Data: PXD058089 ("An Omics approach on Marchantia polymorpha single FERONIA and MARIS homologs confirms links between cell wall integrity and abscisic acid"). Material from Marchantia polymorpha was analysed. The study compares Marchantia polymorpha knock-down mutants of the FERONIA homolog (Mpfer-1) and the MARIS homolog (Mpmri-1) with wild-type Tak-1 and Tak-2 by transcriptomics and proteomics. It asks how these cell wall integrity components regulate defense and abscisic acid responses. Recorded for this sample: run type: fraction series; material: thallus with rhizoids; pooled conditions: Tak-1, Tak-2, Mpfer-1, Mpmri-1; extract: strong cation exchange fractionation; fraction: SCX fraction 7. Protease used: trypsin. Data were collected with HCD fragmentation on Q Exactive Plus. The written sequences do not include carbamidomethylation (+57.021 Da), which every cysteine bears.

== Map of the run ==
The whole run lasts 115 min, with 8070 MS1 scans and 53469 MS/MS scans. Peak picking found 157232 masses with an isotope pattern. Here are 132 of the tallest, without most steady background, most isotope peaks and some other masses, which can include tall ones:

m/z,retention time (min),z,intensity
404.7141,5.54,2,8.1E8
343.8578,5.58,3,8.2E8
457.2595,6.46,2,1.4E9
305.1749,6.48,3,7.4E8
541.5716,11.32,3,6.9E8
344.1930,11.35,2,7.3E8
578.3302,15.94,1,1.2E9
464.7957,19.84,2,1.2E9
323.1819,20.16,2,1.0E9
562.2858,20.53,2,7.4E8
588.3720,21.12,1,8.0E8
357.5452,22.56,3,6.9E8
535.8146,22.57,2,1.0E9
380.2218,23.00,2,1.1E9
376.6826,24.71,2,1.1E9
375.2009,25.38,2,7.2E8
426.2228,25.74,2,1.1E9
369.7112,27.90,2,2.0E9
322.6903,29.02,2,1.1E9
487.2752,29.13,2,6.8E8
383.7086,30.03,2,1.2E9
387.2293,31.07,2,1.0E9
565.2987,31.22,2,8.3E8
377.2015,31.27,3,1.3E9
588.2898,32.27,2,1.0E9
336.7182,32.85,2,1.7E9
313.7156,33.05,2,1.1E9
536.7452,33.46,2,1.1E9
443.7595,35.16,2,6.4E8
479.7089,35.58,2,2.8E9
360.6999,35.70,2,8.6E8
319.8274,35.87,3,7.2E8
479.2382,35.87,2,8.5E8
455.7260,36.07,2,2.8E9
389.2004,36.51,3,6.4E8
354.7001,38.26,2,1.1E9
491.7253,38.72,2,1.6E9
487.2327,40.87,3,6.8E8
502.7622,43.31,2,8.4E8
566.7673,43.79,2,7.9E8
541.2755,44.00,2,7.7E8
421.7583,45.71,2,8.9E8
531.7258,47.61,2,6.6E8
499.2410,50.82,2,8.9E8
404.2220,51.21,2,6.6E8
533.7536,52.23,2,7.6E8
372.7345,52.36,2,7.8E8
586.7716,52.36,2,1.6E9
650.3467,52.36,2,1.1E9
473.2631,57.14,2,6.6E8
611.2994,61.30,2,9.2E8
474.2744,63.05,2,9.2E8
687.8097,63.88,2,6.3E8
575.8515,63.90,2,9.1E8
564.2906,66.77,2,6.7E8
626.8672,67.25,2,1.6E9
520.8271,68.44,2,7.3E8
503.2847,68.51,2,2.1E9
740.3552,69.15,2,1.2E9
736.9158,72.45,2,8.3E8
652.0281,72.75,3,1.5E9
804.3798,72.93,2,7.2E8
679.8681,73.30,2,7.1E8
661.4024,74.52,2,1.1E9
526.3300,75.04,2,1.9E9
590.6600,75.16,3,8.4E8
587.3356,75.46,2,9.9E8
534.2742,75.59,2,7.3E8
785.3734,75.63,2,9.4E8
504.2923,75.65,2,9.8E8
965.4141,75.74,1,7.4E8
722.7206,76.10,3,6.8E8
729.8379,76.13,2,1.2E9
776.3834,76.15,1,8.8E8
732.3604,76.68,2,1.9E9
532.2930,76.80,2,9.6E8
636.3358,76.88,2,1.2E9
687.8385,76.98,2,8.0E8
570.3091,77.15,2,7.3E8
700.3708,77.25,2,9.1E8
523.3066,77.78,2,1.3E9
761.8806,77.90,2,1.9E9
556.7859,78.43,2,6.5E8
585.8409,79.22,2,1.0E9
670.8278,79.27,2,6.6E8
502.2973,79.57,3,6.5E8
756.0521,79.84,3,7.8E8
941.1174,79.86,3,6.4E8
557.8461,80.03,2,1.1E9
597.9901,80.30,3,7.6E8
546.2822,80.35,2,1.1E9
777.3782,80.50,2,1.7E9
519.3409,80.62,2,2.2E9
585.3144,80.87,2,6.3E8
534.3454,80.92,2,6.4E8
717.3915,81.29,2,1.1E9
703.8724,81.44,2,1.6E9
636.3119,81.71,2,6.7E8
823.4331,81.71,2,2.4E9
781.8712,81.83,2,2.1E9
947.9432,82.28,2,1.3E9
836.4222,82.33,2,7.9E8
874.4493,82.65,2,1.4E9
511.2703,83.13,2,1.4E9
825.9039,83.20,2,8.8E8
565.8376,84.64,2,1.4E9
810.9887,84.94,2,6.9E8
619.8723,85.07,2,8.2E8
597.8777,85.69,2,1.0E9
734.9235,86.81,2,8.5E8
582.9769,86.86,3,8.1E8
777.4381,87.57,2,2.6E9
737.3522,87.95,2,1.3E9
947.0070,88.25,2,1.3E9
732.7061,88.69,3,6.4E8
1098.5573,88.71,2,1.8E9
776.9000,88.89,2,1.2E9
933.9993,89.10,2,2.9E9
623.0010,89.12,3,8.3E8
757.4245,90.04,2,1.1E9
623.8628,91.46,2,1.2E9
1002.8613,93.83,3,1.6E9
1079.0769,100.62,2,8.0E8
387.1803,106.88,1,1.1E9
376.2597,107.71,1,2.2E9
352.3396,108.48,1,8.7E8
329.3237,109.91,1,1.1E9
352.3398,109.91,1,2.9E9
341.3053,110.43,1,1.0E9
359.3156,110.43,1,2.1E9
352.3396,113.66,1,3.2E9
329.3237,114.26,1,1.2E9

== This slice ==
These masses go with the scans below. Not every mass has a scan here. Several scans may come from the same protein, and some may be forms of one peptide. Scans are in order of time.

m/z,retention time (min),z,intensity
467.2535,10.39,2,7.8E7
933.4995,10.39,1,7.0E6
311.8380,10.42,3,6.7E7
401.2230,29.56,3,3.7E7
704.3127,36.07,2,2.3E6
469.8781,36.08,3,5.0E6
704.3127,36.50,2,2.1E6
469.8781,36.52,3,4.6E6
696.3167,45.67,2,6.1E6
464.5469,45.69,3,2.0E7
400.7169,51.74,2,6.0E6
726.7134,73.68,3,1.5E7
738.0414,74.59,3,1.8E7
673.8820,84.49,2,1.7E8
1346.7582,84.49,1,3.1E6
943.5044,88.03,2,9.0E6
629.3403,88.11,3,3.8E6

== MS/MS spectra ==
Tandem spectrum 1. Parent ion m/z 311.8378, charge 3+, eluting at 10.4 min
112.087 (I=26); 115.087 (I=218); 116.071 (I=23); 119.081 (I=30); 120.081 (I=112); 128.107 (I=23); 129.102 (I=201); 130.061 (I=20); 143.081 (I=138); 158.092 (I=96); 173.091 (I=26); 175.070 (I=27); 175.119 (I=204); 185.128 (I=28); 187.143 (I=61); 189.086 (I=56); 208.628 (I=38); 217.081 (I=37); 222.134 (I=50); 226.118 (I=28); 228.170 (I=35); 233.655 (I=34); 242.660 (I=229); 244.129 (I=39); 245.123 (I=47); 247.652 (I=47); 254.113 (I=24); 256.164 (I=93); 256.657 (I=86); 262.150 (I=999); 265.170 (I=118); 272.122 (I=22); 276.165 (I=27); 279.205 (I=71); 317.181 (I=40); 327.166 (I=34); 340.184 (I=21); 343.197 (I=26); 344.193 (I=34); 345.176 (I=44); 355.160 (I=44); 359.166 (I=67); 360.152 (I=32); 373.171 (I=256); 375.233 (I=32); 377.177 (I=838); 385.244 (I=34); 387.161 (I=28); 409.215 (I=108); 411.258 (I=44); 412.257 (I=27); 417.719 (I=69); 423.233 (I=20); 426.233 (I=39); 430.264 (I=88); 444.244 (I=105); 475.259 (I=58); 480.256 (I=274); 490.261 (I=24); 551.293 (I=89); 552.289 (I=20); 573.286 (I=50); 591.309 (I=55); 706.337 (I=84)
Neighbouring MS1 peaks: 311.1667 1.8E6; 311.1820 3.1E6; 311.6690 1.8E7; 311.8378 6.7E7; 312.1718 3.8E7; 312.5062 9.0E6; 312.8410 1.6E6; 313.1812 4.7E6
Annotation:
- 175.119: y1 +R
- 262.150: y2 +S
- 377.177: y3 +D
- 490.261: y4 +L
- 591.309: y5 +T
- 706.337: y6 +D
- 417.719: y7^2 +K
- 228.170: b2 +VK
- 343.197: b3 +D
- 444.244: b4 +T
- 158.092: y1-NH3
- 245.123: y2-NH3
- 359.166: y3-H2O
- 360.152: y3-NH3
- 426.233: b4-H2O
- 189.086: int DT-CO
- 217.081: int DT
- 244.129: int KD
- 327.166: int KDT-H2O
- 345.176: int KDT
- 112.087: imm. R-NH3
Assignment: VKDTLDSR
Confidence: 99%
Protein: a variant or close relative of Tyrosinase copper-binding domain-containing protein (Mp_5g21450, A0AAF6BKR9)

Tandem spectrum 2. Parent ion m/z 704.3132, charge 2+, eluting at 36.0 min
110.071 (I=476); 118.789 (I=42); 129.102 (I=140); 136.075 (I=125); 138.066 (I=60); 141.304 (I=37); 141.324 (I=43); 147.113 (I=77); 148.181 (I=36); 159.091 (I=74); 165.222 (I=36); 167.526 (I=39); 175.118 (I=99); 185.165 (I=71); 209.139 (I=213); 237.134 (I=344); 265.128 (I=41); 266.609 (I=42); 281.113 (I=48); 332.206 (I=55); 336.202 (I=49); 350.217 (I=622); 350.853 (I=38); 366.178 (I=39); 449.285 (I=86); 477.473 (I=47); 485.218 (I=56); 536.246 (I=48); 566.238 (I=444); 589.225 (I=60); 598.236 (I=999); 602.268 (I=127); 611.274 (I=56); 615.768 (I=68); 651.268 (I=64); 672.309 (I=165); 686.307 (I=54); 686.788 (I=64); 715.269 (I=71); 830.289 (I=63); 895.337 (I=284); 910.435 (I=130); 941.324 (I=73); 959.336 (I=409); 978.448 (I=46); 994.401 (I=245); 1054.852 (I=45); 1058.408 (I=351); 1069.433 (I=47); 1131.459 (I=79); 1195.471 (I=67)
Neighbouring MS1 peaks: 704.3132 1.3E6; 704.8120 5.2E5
Annotation:
- 175.118: y1 +R
- 485.218: y3 +M(ox)Y
- 715.269: y5 +DD
- 830.289: y6 +D
- 959.336: y7 +E
- 1058.408: y8 +V
- 1195.471: y9 +H
- 598.236: y9^2
- 350.217: b3 +LVH
- 449.285: b4 +V
- 536.246: y4-CH4SO
- 651.268: y5-CH4SO
- 895.337: y7-CH4SO
- 941.324: y7-H2O
- 994.401: y8-CH4SO
- 1131.459: y9-CH4SO
- 566.238: y9-CH4SO^2
- 589.225: y9-H2O^2
- 332.206: b3-H2O
- 185.165: a2
- 672.309: p-CH4SO^2
- 209.139: int VH-CO
- 237.134: int VH
- 336.202: int VHV
- 366.178: int HVE
- 110.071: imm. H
- 136.075: imm. Y
Assignment: LVHVEDDDM(ox)YR
Confidence: 99%
Protein: a variant or close relative of Tyrosinase copper-binding domain-containing protein (Mp_5g21450, A0AAF6BKR9)

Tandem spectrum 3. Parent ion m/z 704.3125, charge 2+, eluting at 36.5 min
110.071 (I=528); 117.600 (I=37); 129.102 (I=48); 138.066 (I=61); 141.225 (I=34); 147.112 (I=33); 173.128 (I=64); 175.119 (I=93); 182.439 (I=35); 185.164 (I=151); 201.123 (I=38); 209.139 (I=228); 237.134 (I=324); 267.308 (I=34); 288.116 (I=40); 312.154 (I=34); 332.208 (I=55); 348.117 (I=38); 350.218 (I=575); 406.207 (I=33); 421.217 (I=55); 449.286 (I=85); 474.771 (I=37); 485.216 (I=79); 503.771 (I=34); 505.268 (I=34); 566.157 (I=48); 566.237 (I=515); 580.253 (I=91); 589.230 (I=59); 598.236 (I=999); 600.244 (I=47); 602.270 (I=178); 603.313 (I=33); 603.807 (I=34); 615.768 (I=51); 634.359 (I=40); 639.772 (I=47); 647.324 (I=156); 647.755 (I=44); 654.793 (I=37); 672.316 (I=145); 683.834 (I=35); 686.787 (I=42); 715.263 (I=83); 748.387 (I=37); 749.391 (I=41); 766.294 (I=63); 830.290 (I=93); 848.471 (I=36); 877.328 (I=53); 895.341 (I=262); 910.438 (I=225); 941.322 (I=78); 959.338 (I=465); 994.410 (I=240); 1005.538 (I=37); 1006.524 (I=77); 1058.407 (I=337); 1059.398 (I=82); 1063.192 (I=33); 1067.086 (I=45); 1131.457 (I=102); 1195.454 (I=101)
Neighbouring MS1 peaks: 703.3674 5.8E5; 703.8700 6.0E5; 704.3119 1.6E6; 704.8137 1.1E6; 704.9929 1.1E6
The same precursor as scan 2. The peaks in common include that scan's y1, y3, y5, y6, y7, y8, y9 and y9^2.
Annotation:
- 175.119: y1 +R
- 485.216: y3 +M(ox)Y
- 600.244: y4 +D
- 715.263: y5 +D
- 830.290: y6 +D
- 959.338: y7 +E
- 1058.407: y8 +V
- 1195.454: y9 +H
- 598.236: y9^2
- 350.218: b3 +LVH
- 449.286: b4 +V
- 421.217: y3-CH4SO
- 766.294: y6-CH4SO
- 895.341: y7-CH4SO
- 941.322: y7-H2O
- 994.410: y8-CH4SO
- 566.237: y9-CH4SO^2
- 589.230: y9-H2O^2
- 332.208: b3-H2O
- 185.164: a2
- 672.316: p-CH4SO^2
- 209.139: int VH-CO
- 237.134: int VH
- 110.071: imm. H
Assignment: LVHVEDDDM(ox)YR
Confidence: 99%
Protein: a variant or close relative of Tyrosinase copper-binding domain-containing protein (Mp_5g21450, A0AAF6BKR9)

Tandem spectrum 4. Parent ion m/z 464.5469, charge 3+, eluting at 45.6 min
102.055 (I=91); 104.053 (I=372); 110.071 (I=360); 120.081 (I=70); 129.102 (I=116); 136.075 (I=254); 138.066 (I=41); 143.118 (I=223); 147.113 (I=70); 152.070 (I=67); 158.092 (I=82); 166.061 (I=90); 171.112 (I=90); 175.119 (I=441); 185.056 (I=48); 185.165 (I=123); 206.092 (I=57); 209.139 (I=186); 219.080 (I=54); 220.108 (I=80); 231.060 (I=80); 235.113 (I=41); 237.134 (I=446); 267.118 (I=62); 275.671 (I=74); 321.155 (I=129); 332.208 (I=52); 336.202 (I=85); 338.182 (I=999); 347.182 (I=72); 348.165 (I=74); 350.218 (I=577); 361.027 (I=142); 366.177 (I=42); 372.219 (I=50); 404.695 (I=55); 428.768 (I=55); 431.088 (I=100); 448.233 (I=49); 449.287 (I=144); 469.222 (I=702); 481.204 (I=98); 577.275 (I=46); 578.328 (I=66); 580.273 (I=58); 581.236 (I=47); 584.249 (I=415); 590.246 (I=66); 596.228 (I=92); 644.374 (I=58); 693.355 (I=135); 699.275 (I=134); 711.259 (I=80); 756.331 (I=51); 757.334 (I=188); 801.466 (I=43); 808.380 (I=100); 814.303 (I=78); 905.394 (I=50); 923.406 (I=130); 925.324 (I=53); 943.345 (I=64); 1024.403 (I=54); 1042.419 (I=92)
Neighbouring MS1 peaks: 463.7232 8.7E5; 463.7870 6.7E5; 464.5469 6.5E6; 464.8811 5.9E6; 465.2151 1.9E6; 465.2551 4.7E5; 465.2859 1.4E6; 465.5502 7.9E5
Against scan 3, the neutral mass is about 15.99 Da lighter. The peaks in common include scan 3's b3, b4 and y1. Moved by the same mass: that scan's y3 to 469.222, y4 to 584.249, y5 to 699.275, y6 to 814.303, y7 to 943.345.
Annotation:
- 175.119: y1 +R
- 338.182: y2 +Y
- 469.222: y3 +M
- 235.113: y3^2
- 584.249: y4 +D
- 699.275: y5 +D
- 814.303: y6 +D
- 943.345: y7 +E
- 1042.419: y8 +V
- 350.218: b3 +LVH
- 449.287: b4 +V
- 578.328: b5 +E
- 693.355: b6 +D
- 347.182: b6^2
- 808.380: b7 +D
- 404.695: b7^2
- 923.406: b8 +D
- 158.092: y1-NH3
- 321.155: y2-NH3
- 1024.403: y8-H2O
- 581.236: y9-H2O^2
- 332.208: b3-H2O
- 905.394: b8-H2O
- 185.165: a2
- 209.139: int VH-CO
- 231.060: int DD
- 237.134: int VH
- 336.202: int VHV
- 348.165: int HVE-H2O
- 366.177: int HVE
- 481.204: int HVED
- 102.055: imm. E
- 104.053: imm. M
- 110.071: imm. H
- 136.075: imm. Y
Assignment: LVHVEDDDMYR
Confidence: 99%
Protein: a variant or close relative of Tyrosinase copper-binding domain-containing protein (Mp_5g21450, A0AAF6BKR9)

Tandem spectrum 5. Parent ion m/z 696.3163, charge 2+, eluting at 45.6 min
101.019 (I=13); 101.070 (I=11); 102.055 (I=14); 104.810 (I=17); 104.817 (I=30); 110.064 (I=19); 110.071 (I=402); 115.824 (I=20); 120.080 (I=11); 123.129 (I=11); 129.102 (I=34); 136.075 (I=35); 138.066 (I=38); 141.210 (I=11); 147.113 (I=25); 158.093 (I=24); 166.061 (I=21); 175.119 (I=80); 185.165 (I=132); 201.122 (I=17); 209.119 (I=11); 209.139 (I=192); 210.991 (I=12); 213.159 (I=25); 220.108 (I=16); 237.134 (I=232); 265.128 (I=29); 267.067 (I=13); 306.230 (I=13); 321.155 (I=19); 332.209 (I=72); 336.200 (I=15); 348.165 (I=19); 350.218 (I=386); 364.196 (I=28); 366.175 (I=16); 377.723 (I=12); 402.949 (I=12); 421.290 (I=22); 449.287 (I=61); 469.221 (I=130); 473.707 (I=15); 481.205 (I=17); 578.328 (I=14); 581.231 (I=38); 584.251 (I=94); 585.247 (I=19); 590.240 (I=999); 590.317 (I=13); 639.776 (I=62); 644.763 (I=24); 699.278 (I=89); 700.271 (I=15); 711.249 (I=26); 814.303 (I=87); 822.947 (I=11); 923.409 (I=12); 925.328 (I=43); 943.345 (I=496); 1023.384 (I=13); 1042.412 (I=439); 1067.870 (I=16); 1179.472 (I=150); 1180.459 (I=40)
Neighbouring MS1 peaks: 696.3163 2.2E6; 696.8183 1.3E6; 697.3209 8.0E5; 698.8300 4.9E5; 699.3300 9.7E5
The same neutral mass as scan 4, in a different charge state and at about the same time. Recurring here: scan 4's b8, y1, y3, y4, y5, y6, y7 and y8.
Annotation:
- 175.119: y1 +R
- 469.221: y3 +MY
- 584.251: y4 +D
- 699.278: y5 +D
- 814.303: y6 +D
- 943.345: y7 +E
- 1042.412: y8 +V
- 1179.472: y9 +H
- 590.240: y9^2
- 639.776: y10^2 +V
- 213.159: b2 +LV
- 350.218: b3 +H
- 449.287: b4 +V
- 578.328: b5 +E
- 923.409: b8 +DDD
- 158.093: y1-NH3
- 321.155: y2-NH3
- 925.328: y7-H2O
- 581.231: y9-H2O^2
- 332.209: b3-H2O
- 185.165: a2
- 421.290: a4
- 209.139: int VH-CO
- 237.134: int VH
- 336.200: int VHV
- 348.165: int HVE-H2O
- 366.175: int HVE
- 481.205: int HVED
- 102.055: imm. E
- 110.071: imm. H
- 136.075: imm. Y
Assignment: LVHVEDDDMYR
Confidence: 99%
Protein: a variant or close relative of Tyrosinase copper-binding domain-containing protein (Mp_5g21450, A0AAF6BKR9)

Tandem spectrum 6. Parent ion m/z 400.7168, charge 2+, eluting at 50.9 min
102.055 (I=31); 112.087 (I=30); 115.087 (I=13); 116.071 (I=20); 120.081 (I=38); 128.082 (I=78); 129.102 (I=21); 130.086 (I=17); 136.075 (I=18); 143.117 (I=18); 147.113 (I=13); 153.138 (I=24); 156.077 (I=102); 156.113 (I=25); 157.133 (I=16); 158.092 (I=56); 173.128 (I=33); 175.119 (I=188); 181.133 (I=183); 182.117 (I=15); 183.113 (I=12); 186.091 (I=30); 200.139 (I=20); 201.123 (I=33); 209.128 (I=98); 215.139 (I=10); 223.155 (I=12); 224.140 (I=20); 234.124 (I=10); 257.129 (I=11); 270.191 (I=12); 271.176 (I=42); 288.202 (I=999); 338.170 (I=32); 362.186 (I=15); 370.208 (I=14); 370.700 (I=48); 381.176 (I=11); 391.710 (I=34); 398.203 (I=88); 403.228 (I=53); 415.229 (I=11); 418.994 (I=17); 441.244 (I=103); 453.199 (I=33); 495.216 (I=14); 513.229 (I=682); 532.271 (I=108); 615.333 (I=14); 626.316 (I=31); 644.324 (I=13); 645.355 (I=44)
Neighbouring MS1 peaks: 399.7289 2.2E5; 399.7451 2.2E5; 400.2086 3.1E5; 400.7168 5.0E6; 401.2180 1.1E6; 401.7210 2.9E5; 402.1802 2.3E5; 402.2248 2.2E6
Annotation: nothing assigned
Assignment: no reliable match

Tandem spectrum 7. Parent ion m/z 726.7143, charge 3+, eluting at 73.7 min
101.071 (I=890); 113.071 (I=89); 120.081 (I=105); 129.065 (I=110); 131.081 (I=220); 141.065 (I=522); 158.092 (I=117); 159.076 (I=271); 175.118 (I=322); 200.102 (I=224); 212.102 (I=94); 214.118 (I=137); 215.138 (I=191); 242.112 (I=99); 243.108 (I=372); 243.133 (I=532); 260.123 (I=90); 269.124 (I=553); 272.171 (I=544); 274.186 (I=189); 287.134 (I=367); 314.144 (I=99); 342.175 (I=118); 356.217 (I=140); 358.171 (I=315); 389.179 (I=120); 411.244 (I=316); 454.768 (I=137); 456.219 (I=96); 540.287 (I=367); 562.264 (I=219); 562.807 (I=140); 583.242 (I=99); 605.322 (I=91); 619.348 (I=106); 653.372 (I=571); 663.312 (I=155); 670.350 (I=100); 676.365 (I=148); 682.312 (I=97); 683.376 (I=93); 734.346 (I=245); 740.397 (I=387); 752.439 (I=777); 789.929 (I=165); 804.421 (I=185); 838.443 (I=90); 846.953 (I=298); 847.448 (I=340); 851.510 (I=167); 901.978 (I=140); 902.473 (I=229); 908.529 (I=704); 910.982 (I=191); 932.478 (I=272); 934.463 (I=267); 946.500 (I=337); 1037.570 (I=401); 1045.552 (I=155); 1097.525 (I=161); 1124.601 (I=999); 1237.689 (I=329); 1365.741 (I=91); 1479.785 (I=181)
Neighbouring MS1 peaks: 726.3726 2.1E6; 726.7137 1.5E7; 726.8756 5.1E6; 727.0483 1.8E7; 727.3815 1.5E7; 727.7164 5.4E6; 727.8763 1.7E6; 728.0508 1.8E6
Annotation:
- 175.118: y1 +R
- 274.186: y2 +V
- 411.244: y3 +H
- 540.287: y4 +E
- 653.372: y5 +L
- 752.439: y6 +V
- 851.510: y7 +V
- 908.529: y8 +G
- 454.768: y8^2
- 1037.570: y9 +E
- 1124.601: y10 +S
- 562.807: y10^2
- 1237.689: y11 +L
- 619.348: y11^2
- 1365.741: y12 +Q
- 683.376: y12^2
- 1479.785: y13 +N
- 740.397: y13^2
- 789.929: y14^2 +V
- 846.953: y15^2 +N
- 910.982: y16^2 +Q
- 946.500: y17^2 +A
- 159.076: b2 +GT
- 287.134: b3 +Q
- 358.171: b4 +A
- 158.092: y1-NH3
- 838.443: y15-NH3^2
- 901.978: y16-H2O^2
- 902.473: y16-NH3^2
- 141.065: b2-H2O
- 269.124: b3-H2O
- 583.242: b6-NH3
- 682.312: b7-NH3
- 131.081: a2
- 200.102: int QA
- 214.118: int NV
- 215.138: int LE-CO
- 243.108: int QN
- 243.133: int LE
- 314.144: int AQN
- 342.175: int QNV
- 456.219: int QNVN
- 101.071: imm. Q
- 847.448: y15^2 13C
Assignment: GTQAQNVNQLSEGVVLEHVR
Confidence: 99%
Protein: a variant or close relative of Tyrosinase copper-binding domain-containing protein (Mp_5g21450, A0AAF6BKR9)
Looks chimeric with: SATFLQQATETVR (2+), giving b3 260.123, y5 605.322, y6 676.365, y7 804.421, y8 932.478

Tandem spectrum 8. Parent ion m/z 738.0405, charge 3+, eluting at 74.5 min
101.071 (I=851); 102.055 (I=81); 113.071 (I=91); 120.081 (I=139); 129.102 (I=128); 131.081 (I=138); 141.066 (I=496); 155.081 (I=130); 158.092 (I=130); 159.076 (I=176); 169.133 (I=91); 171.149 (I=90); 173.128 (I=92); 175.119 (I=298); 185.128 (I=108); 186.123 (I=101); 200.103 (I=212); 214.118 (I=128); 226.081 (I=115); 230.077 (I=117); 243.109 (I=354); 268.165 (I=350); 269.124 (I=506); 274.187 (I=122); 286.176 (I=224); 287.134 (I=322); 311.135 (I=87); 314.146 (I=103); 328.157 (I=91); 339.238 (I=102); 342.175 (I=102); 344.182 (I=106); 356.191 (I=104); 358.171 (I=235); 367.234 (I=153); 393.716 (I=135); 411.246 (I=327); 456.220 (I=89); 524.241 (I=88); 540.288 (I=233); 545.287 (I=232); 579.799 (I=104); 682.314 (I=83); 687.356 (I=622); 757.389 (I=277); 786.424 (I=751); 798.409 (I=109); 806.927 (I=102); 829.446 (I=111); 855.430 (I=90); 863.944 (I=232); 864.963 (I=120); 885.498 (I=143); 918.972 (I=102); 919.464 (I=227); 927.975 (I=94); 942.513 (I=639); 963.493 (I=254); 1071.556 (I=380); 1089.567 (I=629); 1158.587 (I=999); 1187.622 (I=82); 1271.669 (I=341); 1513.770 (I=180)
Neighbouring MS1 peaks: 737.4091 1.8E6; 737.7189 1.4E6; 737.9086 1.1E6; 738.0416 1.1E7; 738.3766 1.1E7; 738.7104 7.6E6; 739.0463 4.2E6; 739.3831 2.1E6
Annotation:
- 175.119: y1 +R
- 274.187: y2 +V
- 411.246: y3 +H
- 540.288: y4 +E
- 687.356: y5 +F
- 344.182: y5^2
- 786.424: y6 +V
- 393.716: y6^2
- 885.498: y7 +V
- 942.513: y8 +G
- 1071.556: y9 +E
- 1158.587: y10 +S
- 579.799: y10^2
- 1271.669: y11 +L
- 1513.770: y13 +NQ
- 757.389: y13^2
- 806.927: y14^2 +V
- 863.944: y15^2 +N
- 927.975: y16^2 +Q
- 963.493: y17^2 +A
- 159.076: b2 +GT
- 287.134: b3 +Q
- 358.171: b4 +A
- 158.092: y1-NH3
- 798.409: y14-NH3^2
- 855.430: y15-NH3^2
- 918.972: y16-H2O^2
- 919.464: y16-NH3^2
- 141.066: b2-H2O
- 269.124: b3-H2O
- 682.314: b7-NH3
- 131.081: a2
- 186.123: int NV-CO
- 200.103: int QA
- 214.118: int NV
- 243.109: int QN
- 314.146: int AQN
- 342.175: int QNV
- 356.191: int NQL
- 456.220: int QNVN
- 101.071: imm. Q
- 102.055: imm. E
- 120.081: imm. F
Assignment: GTQAQNVNQLSEGVVFEHVR
Confidence: 99%
Protein: a variant or close relative of Tyrosinase copper-binding domain-containing protein (Mp_5g21450, A0AAF6BKR9)

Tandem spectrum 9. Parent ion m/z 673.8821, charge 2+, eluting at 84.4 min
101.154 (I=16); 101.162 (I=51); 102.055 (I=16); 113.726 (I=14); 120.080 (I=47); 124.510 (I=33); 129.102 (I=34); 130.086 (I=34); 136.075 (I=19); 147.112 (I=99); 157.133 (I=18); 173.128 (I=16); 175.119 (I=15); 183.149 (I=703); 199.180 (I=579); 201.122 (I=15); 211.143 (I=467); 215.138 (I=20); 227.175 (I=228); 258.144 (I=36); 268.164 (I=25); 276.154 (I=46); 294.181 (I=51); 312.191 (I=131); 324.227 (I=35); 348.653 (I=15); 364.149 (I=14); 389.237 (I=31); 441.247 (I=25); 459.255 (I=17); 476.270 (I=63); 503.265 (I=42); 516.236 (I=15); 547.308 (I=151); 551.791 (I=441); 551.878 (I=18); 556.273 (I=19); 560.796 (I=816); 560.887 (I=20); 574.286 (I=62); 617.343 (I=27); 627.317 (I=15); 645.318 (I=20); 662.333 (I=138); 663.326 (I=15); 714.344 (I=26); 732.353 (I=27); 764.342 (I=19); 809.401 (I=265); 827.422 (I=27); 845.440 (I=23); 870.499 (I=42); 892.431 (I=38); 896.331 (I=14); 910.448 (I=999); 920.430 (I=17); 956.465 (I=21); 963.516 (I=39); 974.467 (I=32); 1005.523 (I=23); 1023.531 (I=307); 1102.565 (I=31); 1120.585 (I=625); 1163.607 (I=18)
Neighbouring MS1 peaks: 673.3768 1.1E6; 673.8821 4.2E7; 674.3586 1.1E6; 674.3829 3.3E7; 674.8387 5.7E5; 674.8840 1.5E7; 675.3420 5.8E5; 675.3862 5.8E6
Annotation:
- 147.112: y1 +K
- 276.154: y2 +E
- 389.237: y3 +L
- 476.270: y4 +S
- 547.308: y5 +A
- 662.333: y6 +D
- 809.401: y7 +F
- 910.448: y8 +T
- 1023.531: y9 +L
- 1120.585: y10 +P
- 560.796: y10^2
- 617.343: y11^2 +L
- 227.175: b2 +IL
- 324.227: b3 +P
- 129.102: y1-H2O
- 130.086: y1-NH3
- 258.144: y2-H2O
- 892.431: y8-H2O
- 1005.523: y9-H2O
- 503.265: y9-H2O^2
- 1102.565: y10-H2O
- 551.791: y10-H2O^2
- 199.180: a2
- 173.128: int SL-CO
- 183.149: int LP-CO
- 201.122: int SL
- 211.143: int LP
- 215.138: int LT
- 294.181: int PLT-H2O
- 312.191: int PLT
- 364.149: int TFD
- 459.255: int PLTF
- 574.286: int PLTFD
- 645.318: int PLTFDA
- 102.055: imm. E
- 120.080: imm. F
Assignment: ILPLTFDASLEK
Confidence: 99%
Protein: a variant or close relative of Tyrosinase copper-binding domain-containing protein (Mp_5g21450, A0AAF6BKR9)

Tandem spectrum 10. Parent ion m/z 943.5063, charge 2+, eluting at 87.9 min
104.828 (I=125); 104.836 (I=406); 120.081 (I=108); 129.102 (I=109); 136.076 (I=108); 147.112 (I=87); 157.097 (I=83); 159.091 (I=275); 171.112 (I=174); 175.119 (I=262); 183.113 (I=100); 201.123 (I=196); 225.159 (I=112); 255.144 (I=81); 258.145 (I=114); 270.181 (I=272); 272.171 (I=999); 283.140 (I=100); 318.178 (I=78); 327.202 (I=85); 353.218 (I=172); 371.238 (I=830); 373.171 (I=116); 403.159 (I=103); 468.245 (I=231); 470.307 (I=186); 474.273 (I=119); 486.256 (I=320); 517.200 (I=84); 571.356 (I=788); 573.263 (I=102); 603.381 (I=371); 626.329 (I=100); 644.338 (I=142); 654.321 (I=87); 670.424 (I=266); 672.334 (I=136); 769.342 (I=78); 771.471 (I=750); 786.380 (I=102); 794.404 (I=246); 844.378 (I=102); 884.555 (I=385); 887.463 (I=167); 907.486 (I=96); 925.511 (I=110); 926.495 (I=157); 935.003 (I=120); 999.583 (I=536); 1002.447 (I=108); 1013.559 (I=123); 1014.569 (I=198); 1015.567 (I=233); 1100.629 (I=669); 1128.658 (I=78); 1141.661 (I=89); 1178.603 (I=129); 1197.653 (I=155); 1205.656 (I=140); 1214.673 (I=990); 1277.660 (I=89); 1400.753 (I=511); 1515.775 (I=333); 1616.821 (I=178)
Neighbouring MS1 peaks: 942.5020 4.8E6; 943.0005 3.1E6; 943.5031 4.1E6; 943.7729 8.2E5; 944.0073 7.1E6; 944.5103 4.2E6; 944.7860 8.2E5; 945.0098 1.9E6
Annotation:
- 175.119: y1 +R
- 272.171: y2 +P
- 371.238: y3 +V
- 470.307: y4 +V
- 571.356: y5 +T
- 670.424: y6 +V
- 771.471: y7 +T
- 884.555: y8 +I
- 999.583: y9 +D
- 1100.629: y10 +T
- 1214.673: y11 +N
- 1400.753: y12 +W
- 1616.821: y14 +TD
- 171.112: b2 +LG
- 270.181: b3 +V
- 486.256: b5 +TD
- 672.334: b6 +W
- 786.380: b7 +N
- 1002.447: b9 +TD
- 1515.775: b14
- 255.144: y2-NH3
- 1197.653: y11-NH3
- 353.218: b4-H2O
- 468.245: b5-H2O
- 654.321: b6-H2O
- 644.338: a6
- 129.102: int GV-CO
- 157.097: int GV
- 183.113: int VT-H2O
- 201.123: int VT
- 258.145: int GVT
- 373.171: int GVTD
- 403.159: int TDW
- 517.200: int TDWN
- 159.091: imm. W
Assignment: LGVTDWNTDITVTVVPR
Confidence: 99%
Protein: a variant or close relative of Tyrosinase copper-binding domain-containing protein (Mp_5g21450, A0AAF6BKR9)

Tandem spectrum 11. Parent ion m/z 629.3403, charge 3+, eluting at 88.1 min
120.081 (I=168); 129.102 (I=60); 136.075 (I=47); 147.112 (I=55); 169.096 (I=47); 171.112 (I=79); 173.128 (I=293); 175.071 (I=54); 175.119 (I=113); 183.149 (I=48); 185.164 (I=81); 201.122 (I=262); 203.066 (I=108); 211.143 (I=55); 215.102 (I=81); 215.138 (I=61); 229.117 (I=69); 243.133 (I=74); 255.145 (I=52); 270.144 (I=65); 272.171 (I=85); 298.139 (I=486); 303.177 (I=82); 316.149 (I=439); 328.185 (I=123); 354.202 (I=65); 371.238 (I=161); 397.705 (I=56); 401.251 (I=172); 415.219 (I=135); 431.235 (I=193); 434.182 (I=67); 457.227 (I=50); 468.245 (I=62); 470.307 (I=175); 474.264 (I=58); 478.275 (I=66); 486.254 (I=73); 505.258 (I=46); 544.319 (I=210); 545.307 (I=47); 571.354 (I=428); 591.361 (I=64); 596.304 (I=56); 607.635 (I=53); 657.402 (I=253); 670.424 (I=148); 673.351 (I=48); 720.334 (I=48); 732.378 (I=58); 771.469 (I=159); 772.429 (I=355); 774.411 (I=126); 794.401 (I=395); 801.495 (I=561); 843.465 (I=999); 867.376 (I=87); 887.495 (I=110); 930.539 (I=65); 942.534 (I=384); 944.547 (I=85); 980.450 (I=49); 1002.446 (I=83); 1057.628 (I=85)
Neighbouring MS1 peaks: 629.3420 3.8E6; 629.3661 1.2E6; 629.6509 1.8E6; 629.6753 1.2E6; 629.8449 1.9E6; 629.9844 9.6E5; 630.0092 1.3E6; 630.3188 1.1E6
Same neutral mass as scan 10, at another charge and at about the same time. Shared peaks include scan 10's b9, y1, y2, y3, y4, y5, y6 and y7.
Annotation:
- 175.119: y1 +R
- 272.171: y2 +P
- 371.238: y3 +V
- 470.307: y4 +V
- 571.354: y5 +T
- 670.424: y6 +V
- 771.469: y7 +T
- 171.112: b2 +LG
- 486.254: b5 +VTD
- 1002.446: b9
- 255.145: y2-NH3
- 468.245: b5-H2O
Assignment: LGVTDWNTDITVTVVPR
Confidence: 99%
Protein: a variant or close relative of Tyrosinase copper-binding domain-containing protein (Mp_5g21450, A0AAF6BKR9)
Looks chimeric with: LAMQEFM(ox)ILPTGASSFK (3+), giving y1 147.112, y6 596.304, b6 720.334, y8 794.401, b7 867.376, b8 980.450

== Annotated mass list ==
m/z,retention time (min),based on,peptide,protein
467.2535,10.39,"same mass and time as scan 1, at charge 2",VKDTLDSR,a variant or close relative of Tyrosinase copper-binding domain-containing protein (A0AAF6BKR9)
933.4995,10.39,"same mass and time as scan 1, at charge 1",VKDTLDSR,a variant or close relative of Tyrosinase copper-binding domain-containing protein (A0AAF6BKR9)
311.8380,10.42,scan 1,VKDTLDSR,a variant or close relative of Tyrosinase copper-binding domain-containing protein (A0AAF6BKR9)
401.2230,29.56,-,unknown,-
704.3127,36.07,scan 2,LVHVEDDDM(ox)YR,a variant or close relative of Tyrosinase copper-binding domain-containing protein (A0AAF6BKR9)
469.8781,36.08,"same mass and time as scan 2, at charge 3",LVHVEDDDM(ox)YR,a variant or close relative of Tyrosinase copper-binding domain-containing protein (A0AAF6BKR9)
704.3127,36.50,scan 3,LVHVEDDDM(ox)YR,a variant or close relative of Tyrosinase copper-binding domain-containing protein (A0AAF6BKR9)
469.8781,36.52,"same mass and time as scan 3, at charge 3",LVHVEDDDM(ox)YR,a variant or close relative of Tyrosinase copper-binding domain-containing protein (A0AAF6BKR9)
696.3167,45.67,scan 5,LVHVEDDDMYR,a variant or close relative of Tyrosinase copper-binding domain-containing protein (A0AAF6BKR9)
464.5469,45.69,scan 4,LVHVEDDDMYR,a variant or close relative of Tyrosinase copper-binding domain-containing protein (A0AAF6BKR9)
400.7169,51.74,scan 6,unknown,-
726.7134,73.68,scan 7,GTQAQNVNQLSEGVVLEHVR,a variant or close relative of Tyrosinase copper-binding domain-containing protein (A0AAF6BKR9)
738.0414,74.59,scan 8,GTQAQNVNQLSEGVVFEHVR,a variant or close relative of Tyrosinase copper-binding domain-containing protein (A0AAF6BKR9)
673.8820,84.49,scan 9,ILPLTFDASLEK,a variant or close relative of Tyrosinase copper-binding domain-containing protein (A0AAF6BKR9)
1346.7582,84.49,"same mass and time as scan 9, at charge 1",ILPLTFDASLEK,a variant or close relative of Tyrosinase copper-binding domain-containing protein (A0AAF6BKR9)
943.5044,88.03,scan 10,LGVTDWNTDITVTVVPR,a variant or close relative of Tyrosinase copper-binding domain-containing protein (A0AAF6BKR9)
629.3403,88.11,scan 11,LGVTDWNTDITVTVVPR,a variant or close relative of Tyrosinase copper-binding domain-containing protein (A0AAF6BKR9)

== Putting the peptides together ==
- Scans 1, 2, 3, 4, 5, 7, 8, 9, 10 and 11: 6 peptides of Tyrosinase copper-binding domain-containing protein (Mp_5g21450, A0AAF6BKR9) or of its close relatives.